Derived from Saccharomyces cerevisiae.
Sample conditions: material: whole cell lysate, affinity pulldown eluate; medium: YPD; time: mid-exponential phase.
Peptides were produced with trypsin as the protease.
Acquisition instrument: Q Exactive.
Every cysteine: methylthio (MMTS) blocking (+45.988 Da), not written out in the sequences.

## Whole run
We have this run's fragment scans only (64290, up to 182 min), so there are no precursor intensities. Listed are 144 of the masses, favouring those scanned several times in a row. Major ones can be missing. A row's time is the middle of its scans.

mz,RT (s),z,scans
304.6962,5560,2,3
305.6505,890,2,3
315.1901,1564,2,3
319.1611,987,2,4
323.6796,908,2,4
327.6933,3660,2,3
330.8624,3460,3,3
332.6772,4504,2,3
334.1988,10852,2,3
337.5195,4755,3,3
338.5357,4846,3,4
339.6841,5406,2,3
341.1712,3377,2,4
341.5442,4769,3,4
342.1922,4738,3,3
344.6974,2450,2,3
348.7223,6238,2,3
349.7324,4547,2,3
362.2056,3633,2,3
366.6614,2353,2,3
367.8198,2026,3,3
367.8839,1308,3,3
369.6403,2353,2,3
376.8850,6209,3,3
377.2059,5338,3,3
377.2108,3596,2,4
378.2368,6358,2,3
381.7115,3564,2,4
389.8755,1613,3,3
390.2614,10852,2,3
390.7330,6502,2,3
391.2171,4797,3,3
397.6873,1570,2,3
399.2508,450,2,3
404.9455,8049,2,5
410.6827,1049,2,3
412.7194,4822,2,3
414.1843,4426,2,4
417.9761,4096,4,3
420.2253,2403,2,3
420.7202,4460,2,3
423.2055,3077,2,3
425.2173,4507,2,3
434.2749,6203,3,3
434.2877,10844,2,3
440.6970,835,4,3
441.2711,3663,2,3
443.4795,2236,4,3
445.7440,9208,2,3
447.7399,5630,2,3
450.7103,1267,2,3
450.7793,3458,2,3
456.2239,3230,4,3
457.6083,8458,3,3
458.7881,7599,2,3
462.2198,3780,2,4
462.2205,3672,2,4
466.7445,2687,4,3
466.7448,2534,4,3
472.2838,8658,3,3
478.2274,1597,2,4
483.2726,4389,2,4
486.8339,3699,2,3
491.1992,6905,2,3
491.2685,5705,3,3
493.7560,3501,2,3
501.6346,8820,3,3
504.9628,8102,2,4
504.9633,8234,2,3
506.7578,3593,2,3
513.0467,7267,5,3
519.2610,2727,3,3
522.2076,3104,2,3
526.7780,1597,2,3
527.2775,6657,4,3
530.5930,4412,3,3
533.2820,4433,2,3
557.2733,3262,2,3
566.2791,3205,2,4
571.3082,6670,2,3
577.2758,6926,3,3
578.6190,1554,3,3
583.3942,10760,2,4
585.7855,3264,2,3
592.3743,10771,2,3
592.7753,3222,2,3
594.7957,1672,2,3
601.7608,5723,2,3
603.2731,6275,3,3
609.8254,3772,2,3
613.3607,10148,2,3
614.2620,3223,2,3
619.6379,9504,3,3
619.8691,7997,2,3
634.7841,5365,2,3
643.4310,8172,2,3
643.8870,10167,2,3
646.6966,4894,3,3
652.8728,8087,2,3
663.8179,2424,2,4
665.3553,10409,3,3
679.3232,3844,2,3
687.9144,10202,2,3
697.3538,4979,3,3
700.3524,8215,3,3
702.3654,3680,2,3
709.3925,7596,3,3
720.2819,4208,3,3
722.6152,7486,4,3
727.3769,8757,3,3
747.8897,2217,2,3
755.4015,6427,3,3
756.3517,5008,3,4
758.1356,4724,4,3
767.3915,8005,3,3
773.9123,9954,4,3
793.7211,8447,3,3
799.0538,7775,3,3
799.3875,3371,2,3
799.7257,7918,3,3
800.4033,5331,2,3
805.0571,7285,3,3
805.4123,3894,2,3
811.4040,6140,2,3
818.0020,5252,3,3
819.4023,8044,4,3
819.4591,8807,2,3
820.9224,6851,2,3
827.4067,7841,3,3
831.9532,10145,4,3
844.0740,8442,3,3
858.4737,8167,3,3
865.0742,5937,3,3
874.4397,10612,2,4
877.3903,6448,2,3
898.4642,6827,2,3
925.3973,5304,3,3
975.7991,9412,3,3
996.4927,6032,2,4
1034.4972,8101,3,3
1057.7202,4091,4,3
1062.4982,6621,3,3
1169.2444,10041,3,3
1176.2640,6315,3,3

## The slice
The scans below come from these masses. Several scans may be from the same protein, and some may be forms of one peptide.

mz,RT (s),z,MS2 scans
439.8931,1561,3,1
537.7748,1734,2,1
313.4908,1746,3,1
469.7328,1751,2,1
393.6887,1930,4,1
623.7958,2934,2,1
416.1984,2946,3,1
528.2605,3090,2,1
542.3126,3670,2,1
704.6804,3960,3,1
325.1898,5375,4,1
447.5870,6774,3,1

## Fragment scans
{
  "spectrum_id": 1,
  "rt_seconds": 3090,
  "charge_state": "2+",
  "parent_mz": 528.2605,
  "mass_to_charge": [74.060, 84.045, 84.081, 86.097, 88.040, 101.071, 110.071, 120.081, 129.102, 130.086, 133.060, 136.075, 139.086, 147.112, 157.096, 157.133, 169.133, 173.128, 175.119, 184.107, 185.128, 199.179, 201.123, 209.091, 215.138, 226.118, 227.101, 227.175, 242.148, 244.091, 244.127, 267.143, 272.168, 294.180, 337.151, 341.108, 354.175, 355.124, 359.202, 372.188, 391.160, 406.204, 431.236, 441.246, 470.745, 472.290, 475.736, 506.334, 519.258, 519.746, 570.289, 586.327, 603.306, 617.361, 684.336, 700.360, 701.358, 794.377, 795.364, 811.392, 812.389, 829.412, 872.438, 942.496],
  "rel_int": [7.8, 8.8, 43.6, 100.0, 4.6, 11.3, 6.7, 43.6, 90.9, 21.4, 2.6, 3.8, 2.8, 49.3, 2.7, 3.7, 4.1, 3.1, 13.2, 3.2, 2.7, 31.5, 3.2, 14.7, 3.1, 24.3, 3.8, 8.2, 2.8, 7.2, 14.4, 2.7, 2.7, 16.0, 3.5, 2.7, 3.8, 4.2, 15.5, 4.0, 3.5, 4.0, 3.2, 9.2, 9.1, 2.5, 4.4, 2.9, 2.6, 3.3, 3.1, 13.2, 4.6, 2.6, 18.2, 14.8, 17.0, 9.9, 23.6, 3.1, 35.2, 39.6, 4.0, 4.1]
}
Fragment annotation:
ion	m/z
y1 +K	147.112
y2 +F	294.180
y3 +F	441.246
y4 +E	570.289
y5 +N	684.336
y6 +Q	812.389
y7++ +K	470.745
b2 +DK	244.127
b3 +Q	372.188
y1-H2O	129.102
y1-NH3	130.086
y6-H2O	794.377
y6-NH3	795.364
b2-H2O	226.118
b2-NH3	227.101
b3-H2O	354.175
a1	88.040
precursor-H2O++	519.258
precursor-NH3++	519.746
internal NEF	391.160
imm(E-H2O)	84.045
imm(K-NH3)	84.081
imm(Q)	101.071
imm(F)	120.081
Proposed sequence: DKQNEFFK
How sure: firm
From: Protein ECM21 (ECM21, P38167)

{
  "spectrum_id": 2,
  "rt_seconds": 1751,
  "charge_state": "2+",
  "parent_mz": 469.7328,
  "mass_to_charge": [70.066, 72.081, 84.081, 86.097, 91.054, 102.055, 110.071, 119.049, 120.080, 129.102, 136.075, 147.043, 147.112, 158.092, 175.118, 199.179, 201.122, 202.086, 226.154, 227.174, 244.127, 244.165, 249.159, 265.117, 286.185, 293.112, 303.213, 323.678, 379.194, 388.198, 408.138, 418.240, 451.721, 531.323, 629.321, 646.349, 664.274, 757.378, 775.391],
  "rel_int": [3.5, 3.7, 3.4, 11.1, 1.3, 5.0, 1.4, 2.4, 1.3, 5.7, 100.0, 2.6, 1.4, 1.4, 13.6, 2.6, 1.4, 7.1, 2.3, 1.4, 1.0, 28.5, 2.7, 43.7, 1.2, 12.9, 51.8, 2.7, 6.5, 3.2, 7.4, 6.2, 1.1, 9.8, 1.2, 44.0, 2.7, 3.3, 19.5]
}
Fragment annotation:
ion	m/z
y1 +R	175.118
y2 +K	303.213
y3 +D	418.240
y4 +L	531.323
y5 +D	646.349
y5++	323.678
y6 +E	775.391
y6++	388.198
b2 +YE	293.112
b3 +D	408.138
y1-NH3	158.092
y2-NH3	286.185
y5-NH3	629.321
y6-H2O	757.378
y6-H2O++	379.194
a2	265.117
internal DK	244.127
imm(K-NH3)	84.081
imm(L/I)	86.097
imm(E)	102.055
imm(Y)	136.075
Proposed sequence: YEDLDKR
How sure: firm
From: Protein ECM21 (ECM21, P38167)

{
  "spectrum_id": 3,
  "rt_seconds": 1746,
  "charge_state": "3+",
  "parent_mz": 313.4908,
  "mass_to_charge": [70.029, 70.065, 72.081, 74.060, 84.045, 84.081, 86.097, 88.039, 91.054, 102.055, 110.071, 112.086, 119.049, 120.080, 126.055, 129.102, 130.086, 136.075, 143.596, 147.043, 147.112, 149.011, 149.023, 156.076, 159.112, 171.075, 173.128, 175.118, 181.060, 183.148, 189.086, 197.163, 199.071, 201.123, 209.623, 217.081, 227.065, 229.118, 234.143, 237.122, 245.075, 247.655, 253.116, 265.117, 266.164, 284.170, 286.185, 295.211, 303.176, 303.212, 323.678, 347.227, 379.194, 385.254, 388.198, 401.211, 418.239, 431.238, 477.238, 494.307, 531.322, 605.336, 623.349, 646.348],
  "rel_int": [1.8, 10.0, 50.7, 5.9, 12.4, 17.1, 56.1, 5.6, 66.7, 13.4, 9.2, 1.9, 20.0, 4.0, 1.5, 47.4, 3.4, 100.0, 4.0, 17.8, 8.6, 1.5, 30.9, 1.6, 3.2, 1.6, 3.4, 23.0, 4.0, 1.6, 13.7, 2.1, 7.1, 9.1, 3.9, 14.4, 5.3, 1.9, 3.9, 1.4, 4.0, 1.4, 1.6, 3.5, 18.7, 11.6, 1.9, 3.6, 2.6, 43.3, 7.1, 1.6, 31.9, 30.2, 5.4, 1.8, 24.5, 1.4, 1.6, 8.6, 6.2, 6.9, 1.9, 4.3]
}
The same neutral mass as scan 2, at another charge and at about the same time. Shared peaks include that scan's y1, y2, y3, y4, y5, y5++ and y6++.
Fragment annotation:
ion	m/z
y1 +R	175.118
y2 +K	303.212
y3 +D	418.239
y3++	209.623
y4 +L	531.322
y4++	266.164
y5 +D	646.348
y5++	323.678
y6++ +E	388.198
y2-NH3	286.185
y2-NH3++	143.596
y3-NH3	401.211
y6-H2O++	379.194
a2	265.117
internal DL-CO	201.123
internal ED-CO	217.081
internal ED-H2O	227.065
internal DL	229.118
internal ED	245.075
imm(E-H2O)	84.045
imm(K-NH3)	84.081
imm(L/I)	86.097
imm(D)	88.039
imm(E)	102.055
imm(R-NH3)	112.086
imm(Y)	136.075
Proposed sequence: YEDLDKR
How sure: firm
From: Protein ECM21 (ECM21, P38167)

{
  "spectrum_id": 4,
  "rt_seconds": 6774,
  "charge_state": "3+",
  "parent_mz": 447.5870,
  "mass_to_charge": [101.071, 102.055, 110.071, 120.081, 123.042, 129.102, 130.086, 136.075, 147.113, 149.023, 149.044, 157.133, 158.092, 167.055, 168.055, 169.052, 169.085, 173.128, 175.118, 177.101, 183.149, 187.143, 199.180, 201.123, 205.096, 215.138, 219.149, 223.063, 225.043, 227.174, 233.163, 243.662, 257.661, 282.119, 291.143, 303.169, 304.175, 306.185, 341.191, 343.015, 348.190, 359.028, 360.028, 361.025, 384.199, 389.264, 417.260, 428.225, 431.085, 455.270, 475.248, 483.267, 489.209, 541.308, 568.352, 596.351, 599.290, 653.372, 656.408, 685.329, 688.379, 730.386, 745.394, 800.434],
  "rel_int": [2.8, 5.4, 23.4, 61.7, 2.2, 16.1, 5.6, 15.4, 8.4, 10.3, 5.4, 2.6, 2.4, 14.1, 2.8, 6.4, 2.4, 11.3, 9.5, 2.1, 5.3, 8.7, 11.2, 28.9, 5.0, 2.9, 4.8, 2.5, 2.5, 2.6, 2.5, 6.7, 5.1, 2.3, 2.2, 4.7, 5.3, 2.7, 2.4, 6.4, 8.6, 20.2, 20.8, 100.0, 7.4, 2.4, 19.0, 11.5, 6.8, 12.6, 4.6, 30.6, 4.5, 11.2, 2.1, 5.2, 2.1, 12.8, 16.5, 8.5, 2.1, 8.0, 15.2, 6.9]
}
Fragment annotation:
ion	m/z
y1 +K	147.113
y3 +GH	341.191
y4 +S	428.225
y5 +L	541.308
y6 +F	688.379
y7 +G	745.394
b3 +[Carbamyl]-RPS	384.199
b4 +V	483.267
b5 +I	596.351
b6 +G	653.372
b7 +F	800.434
y1-H2O	129.102
y1-NH3	130.086
a4	455.270
a5	568.352
internal SGH	282.119
internal FLS	348.190
imm(H)	110.071
imm(F)	120.081
Proposed sequence: [Carbamyl]-RPSVIGFLSGHK
How sure: fair
From: Protein ECM21 (ECM21, P38167), if the peptide is right

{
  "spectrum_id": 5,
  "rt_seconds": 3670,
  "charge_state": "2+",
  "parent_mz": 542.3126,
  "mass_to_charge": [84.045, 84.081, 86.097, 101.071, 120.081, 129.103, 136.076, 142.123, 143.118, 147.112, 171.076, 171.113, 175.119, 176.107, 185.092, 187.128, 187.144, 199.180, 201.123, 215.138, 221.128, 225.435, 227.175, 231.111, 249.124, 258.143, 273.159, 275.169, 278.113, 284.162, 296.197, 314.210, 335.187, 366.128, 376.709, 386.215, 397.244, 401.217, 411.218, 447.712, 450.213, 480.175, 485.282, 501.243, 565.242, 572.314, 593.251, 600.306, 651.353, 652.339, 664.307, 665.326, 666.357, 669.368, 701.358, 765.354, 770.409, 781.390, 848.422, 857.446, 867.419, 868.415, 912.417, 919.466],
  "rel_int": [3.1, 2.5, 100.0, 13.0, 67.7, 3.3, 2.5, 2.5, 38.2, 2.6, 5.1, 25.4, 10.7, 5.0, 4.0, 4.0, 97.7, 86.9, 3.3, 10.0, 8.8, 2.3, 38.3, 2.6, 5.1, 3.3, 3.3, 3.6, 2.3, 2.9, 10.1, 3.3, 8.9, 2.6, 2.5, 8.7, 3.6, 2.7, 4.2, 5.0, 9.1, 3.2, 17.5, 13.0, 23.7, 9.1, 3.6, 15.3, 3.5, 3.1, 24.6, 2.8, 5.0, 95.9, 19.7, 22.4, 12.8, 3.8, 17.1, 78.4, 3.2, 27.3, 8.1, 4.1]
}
Fragment annotation:
ion	m/z
y1 +R	175.119
y4 +PVN	485.282
y5 +S	572.314
y6 +P	669.368
y6++	335.187
y7 +T	770.409
y8 +S	857.446
b2 +LL	227.175
b3 +S	314.210
y6-H2O	651.353
y6-NH3	652.339
y7-H2O++	376.709
b3-H2O	296.197
b4-H2O	397.244
a2	199.180
internal PS	185.092
internal LS	201.123
internal SPV	284.162
imm(L/I)	86.097
Proposed sequence: LLSTPSPVNR
How sure: firm
From: Protein ECM21 (ECM21, P38167)

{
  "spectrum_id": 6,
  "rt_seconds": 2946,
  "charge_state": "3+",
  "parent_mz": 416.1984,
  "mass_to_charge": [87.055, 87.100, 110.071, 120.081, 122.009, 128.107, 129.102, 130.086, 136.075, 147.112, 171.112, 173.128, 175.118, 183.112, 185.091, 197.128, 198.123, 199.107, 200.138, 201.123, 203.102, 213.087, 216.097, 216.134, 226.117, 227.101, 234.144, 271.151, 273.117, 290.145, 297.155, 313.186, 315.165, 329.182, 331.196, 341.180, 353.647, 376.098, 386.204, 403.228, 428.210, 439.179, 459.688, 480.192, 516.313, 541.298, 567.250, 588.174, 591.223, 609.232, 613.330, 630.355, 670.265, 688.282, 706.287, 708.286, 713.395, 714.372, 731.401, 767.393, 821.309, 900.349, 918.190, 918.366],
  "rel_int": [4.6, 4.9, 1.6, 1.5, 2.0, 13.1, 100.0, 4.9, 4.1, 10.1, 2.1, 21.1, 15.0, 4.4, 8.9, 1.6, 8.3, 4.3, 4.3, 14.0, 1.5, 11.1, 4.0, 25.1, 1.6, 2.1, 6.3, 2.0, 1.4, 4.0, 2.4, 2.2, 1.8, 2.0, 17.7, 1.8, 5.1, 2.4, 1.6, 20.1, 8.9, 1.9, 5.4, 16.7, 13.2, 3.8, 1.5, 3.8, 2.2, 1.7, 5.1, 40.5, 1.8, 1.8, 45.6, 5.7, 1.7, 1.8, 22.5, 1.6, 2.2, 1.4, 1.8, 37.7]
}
Fragment annotation:
ion	m/z
y1 +K	147.112
y2 +S	234.144
y3 +P	331.196
y4 +C	480.192
y5 +E	609.232
y6 +P	706.287
y6++	353.647
y7 +D	821.309
y8 +P	918.366
y8++	459.688
y10++ +SK	567.250
b2 +IS	201.123
b5 +KPD	541.298
b5++	271.151
b7 +PE	767.393
y1-H2O	129.102
y1-NH3	130.086
y2-H2O	216.134
y3-H2O	313.186
y5-H2O	591.223
y6-H2O	688.282
y8-H2O	900.349
b2-H2O	183.112
a2	173.128
internal PS	185.091
internal PE-CO	199.107
internal PD	213.087
internal PE	227.101
internal KPD	341.180
internal PEC	376.098
internal SKPD	428.210
internal PDPE	439.179
internal PDPEC	588.174
Proposed sequence: ISKPDPECPSK
How sure: firm
From: Protein ECM21 (ECM21, P38167)
Further peaks fit a co-eluting peptide: VTNIIDR, 2+, precursor 415.74. Ions: y1 175.118, y2 290.145, b3 315.165, y3 403.228, y4 516.313, y5 630.355, y6 731.401

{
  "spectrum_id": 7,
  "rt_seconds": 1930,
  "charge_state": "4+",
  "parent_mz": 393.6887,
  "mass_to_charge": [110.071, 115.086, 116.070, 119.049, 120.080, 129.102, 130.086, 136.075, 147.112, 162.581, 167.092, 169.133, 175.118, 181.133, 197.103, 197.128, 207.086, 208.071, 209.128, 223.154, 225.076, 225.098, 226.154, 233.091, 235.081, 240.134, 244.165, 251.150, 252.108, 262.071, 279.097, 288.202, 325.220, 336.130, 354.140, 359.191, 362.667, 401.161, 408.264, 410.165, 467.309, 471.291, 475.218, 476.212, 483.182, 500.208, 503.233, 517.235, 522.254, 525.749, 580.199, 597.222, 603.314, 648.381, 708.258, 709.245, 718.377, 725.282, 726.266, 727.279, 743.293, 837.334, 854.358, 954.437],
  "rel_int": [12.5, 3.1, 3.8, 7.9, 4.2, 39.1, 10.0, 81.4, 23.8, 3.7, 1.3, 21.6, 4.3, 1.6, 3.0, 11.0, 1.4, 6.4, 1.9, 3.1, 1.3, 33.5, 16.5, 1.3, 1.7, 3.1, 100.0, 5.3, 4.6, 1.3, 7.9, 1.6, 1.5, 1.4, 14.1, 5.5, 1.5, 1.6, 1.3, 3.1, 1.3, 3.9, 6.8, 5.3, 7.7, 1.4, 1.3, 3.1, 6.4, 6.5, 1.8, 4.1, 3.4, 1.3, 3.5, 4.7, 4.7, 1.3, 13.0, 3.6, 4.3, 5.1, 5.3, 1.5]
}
Fragment annotation:
ion	m/z
y1 +K	147.112
y2 +P	244.165
y3 +D	359.191
y4 +Y	522.254
y6 +PV	718.377
b2 +SH	225.098
b3 +E	354.140
b4 +E	483.182
b5 +N	597.222
b6 +E	726.266
b7 +K	854.358
b8++ +P	476.212
b9++ +V	525.749
y1-H2O	129.102
y1-NH3	130.086
y2-H2O	226.154
y5-H2O	603.314
b2-H2O	207.086
b3-H2O	336.130
b4-H2O++	233.091
b5-NH3	580.199
b6-H2O	708.258
b6-NH3	709.245
b7-NH3	837.334
b9-NH3++	517.235
a2	197.103
internal PV-CO	169.133
internal PV	197.128
internal YD	279.097
internal KPV	325.220
internal PVYD	475.218
imm(H)	110.071
imm(Y)	136.075
Proposed sequence: SHEENEKPVYDPK
How sure: firm
From: Protein ECM21 (ECM21, P38167)

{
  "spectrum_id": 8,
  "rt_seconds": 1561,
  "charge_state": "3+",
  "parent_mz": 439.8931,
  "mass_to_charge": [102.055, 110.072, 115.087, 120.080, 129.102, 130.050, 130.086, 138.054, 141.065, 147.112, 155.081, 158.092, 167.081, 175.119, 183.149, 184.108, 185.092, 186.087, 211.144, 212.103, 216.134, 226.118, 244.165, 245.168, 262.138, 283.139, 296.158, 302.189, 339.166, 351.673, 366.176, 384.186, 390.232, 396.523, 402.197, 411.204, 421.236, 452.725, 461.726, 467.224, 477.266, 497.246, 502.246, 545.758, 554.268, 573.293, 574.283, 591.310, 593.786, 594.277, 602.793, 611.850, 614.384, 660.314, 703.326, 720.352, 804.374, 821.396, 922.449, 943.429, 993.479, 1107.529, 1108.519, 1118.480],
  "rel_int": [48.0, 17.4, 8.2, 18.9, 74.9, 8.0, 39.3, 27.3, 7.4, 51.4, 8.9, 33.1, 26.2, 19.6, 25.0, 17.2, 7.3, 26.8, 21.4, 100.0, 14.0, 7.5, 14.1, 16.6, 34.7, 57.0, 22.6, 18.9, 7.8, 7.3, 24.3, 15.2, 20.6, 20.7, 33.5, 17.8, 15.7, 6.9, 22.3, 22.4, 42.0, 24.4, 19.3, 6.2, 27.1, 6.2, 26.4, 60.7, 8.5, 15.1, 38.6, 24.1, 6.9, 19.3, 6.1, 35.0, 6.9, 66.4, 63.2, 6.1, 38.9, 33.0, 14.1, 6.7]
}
Fragment annotation:
ion	m/z
y1 +K	147.112
y2 +D	262.138
y3 +K	390.232
y4 +S	477.266
y5 +N	591.310
y5++	296.158
y6 +E	720.352
y7 +T	821.396
y7++	411.204
y8 +T	922.449
y8++	461.726
y9 +A	993.479
y9++	497.246
y10 +N	1107.529
y10++	554.268
y11++ +P	602.793
b2 +IP	211.144
y1-H2O	129.102
y1-NH3	130.086
y5-H2O	573.293
y5-NH3	574.283
y6-NH3	703.326
y6-H2O++	351.673
y7-NH3	804.374
y7-H2O++	402.197
y8-H2O++	452.725
y10-NH3++	545.758
y11-H2O++	593.786
y11-NH3++	594.277
a2	183.149
internal NA-CO	158.092
internal PN-CO	184.108
internal NA	186.087
internal PN	212.103
internal SK	216.134
internal PNA	283.139
internal PNAT	384.186
imm(E)	102.055
Proposed sequence: IPNATTENSKDK
How sure: firm
From: Protein ECM21 (ECM21, P38167)

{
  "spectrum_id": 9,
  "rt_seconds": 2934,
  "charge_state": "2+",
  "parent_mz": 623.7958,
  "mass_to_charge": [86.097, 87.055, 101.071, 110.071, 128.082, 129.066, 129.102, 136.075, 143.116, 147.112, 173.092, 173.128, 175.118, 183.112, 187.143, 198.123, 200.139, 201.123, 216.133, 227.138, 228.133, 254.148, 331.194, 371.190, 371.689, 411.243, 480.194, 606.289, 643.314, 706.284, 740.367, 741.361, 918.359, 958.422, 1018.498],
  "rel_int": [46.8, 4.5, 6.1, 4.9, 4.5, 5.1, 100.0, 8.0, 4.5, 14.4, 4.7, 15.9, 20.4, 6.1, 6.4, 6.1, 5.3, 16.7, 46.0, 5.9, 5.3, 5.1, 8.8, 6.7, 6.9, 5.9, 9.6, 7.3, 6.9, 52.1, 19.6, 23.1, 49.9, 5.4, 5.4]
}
The same neutral mass as scan 6, at another charge and at about the same time. The peaks in common include that scan's b2, y1, y3, y4, y6 and y8.
Fragment annotation:
ion	m/z
y1 +K	147.112
y3 +PS	331.194
y4 +C	480.194
y6 +PE	706.284
y8 +PD	918.359
b2 +IS	201.123
y1-H2O	129.102
y2-H2O	216.133
b2-H2O	183.112
a2	173.128
imm(L/I)	86.097
Proposed sequence: ISKPDPECPSK
How sure: firm
From: Protein ECM21 (ECM21, P38167)

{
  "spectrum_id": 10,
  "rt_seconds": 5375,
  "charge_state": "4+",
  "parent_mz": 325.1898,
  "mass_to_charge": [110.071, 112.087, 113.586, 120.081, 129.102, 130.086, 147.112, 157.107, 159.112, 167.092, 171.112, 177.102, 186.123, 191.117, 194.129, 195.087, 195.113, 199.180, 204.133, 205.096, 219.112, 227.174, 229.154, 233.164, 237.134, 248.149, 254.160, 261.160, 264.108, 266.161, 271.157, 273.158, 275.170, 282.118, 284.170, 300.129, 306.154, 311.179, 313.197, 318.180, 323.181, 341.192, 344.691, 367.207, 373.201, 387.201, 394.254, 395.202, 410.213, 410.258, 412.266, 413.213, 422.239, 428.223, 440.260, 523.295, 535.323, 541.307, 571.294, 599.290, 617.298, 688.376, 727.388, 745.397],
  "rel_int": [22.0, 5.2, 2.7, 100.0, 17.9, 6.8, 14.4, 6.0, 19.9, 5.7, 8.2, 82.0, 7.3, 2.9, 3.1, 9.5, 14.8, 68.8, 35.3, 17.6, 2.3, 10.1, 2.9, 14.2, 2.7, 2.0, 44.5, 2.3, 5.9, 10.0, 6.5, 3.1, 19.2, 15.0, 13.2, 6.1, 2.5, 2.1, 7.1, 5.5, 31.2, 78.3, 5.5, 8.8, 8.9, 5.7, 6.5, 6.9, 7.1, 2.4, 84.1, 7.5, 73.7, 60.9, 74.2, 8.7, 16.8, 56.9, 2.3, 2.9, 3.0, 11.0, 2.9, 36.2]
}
Fragment annotation:
ion	m/z
y1 +K	147.112
y2 +H	284.170
y4 +SG	428.223
y5 +L	541.307
y5++	271.157
y6 +F	688.376
y6++	344.691
y7 +G	745.397
y7++	373.201
b2 +RP	254.160
b3 +S	341.192
b4 +V	440.260
y1-H2O	129.102
y1-NH3	130.086
y2-H2O	266.161
y4-H2O	410.213
y5-H2O	523.295
y7-H2O	727.388
b2-NH3	237.134
b3-H2O	323.181
a3	313.197
a4	412.266
internal GH-CO	167.092
internal IG	171.112
internal GF-CO	177.102
internal GH	195.087
internal GF	205.096
internal FL-CO	233.164
internal FL	261.160
internal SGH-H2O	264.108
internal SGH	282.118
internal IGF	318.180
internal LSGH	395.202
imm(H)	110.071
imm(R-NH3)	112.087
imm(F)	120.081
Proposed sequence: RPSVIGFLSGHK
How sure: firm
From: Protein ECM21 (ECM21, P38167)

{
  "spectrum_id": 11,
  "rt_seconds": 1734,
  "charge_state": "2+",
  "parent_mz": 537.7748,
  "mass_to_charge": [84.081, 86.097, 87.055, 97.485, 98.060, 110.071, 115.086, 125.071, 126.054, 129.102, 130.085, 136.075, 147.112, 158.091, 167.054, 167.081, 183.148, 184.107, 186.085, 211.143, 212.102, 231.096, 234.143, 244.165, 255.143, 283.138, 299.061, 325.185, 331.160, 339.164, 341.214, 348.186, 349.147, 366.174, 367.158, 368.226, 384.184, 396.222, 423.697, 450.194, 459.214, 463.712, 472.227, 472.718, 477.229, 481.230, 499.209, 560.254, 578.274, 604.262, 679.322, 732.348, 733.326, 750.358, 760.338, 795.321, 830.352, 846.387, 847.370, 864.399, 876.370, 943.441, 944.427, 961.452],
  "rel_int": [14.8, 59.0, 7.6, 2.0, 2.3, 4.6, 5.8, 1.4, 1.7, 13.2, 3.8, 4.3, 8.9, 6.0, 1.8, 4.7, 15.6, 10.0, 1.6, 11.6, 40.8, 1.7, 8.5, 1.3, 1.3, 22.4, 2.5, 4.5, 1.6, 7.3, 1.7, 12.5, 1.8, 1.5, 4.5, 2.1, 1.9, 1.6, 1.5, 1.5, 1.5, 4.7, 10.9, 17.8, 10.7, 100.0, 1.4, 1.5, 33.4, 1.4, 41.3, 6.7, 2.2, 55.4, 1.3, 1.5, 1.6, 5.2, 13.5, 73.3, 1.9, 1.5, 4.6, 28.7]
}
Against scan 8, this peptide measures about 243.12 Da lighter. Recurring here: scan 8's b2 and y1. Shifted by that mass: scan 8's y4 to 234.143 (y2 here), y5 to 348.186 (y3 here), y6 to 477.229 (y4 here), y7 to 578.274 (y5 here), y8 to 679.322 (y6 here).
Fragment annotation:
ion	m/z
y1 +K	147.112
y2 +S	234.143
y3 +N	348.186
y4 +E	477.229
y5 +T	578.274
y6 +T	679.322
y7 +A	750.358
y8 +N	864.399
y9 +P	961.452
y9++	481.230
b2 +IP	211.143
b3 +N	325.185
b4 +A	396.222
y1-H2O	129.102
y1-NH3	130.085
y3-NH3	331.160
y4-H2O	459.214
y7-H2O	732.348
y7-NH3	733.326
y8-H2O	846.387
y8-NH3	847.370
y8-H2O++	423.697
y9-H2O	943.441
y9-NH3	944.427
y9-H2O++	472.227
y9-NH3++	472.718
a2	183.148
a4	368.226
internal NA-CO	158.091
internal PN-CO	184.107
internal NA	186.085
internal PN	212.102
internal TE	231.096
internal PNA	283.138
internal PNAT	384.184
imm(K-NH3)	84.081
imm(L/I)	86.097
imm(N)	87.055
Proposed sequence: IPNATTENSK
How sure: firm
From: Protein ECM21 (ECM21, P38167)

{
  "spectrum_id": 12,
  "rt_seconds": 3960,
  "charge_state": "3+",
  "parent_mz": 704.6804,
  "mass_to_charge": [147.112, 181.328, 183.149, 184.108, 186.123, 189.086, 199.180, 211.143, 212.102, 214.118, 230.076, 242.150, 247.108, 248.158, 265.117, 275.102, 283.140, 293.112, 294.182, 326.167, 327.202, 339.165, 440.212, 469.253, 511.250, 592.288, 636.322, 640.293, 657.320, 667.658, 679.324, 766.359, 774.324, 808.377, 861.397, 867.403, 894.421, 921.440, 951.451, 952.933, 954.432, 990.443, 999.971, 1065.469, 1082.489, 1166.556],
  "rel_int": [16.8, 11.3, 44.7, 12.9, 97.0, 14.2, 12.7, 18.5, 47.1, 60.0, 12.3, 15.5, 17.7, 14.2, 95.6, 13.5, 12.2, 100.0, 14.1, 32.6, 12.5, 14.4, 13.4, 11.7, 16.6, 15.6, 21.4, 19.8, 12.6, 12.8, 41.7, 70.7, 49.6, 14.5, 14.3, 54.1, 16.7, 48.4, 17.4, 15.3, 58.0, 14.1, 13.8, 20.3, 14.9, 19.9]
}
Compared with scan 8, this peptide measures about 794.36 Da heavier. Recurring here: that scan's b2 and y1. Shifted by that mass, divided by the ion's charge: that scan's y7++ to 808.377 (y13++ here), y9++ to 894.421 (y15++ here), y10++ to 951.451 (y16++ here), y11++ to 999.971 (y17++ here).
Fragment annotation:
ion	m/z
y1 +K	147.112
y2 +F	294.182
y10++	636.322
y13++ +TEN	808.377
y15++ +AT	894.421
y16++ +N	951.451
y17++ +P	999.971
b2 +IP	211.143
a2	183.149
Proposed sequence: IPNATTENSKDKQN[Deamidated]EFFK
How sure: tentative
Alternatives: IPNATTEN[Deamidated]SKDKQNEFFK (speculative); IPNATTENSKDKQ[Deamidated]NEFFK (speculative)
Positional isomers that this scan does not fully resolve.
From: Protein ECM21 (ECM21, P38167)

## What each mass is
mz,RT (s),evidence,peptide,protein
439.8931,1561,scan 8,IPNATTENSKDK,ECM21
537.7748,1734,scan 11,IPNATTENSK,ECM21
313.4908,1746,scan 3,YEDLDKR,ECM21
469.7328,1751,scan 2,YEDLDKR,ECM21
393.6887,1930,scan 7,SHEENEKPVYDPK,ECM21
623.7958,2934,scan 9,ISKPDPECPSK,ECM21
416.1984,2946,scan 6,ISKPDPECPSK,ECM21
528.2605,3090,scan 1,DKQNEFFK,ECM21
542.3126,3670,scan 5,LLSTPSPVNR,ECM21
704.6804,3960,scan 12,IPNATTENSKDKQN[Deamidated]EFFK (site uncertain),ECM21
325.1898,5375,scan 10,RPSVIGFLSGHK,ECM21
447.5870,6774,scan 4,[Carbamyl]-RPSVIGFLSGHK (uncertain),"ECM21, if the peptide is right"

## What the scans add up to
- Scans 1, 2, 3, 5, 6, 7, 8, 9, 10, 11 and 12: 9 peptides of Protein ECM21 (ECM21, P38167). These scans cover residues 736-742, 773-784, 788-800, 849-859, 1025-1034 and 1053-1070 of its 1117 residues. Scan 4 may belong here too.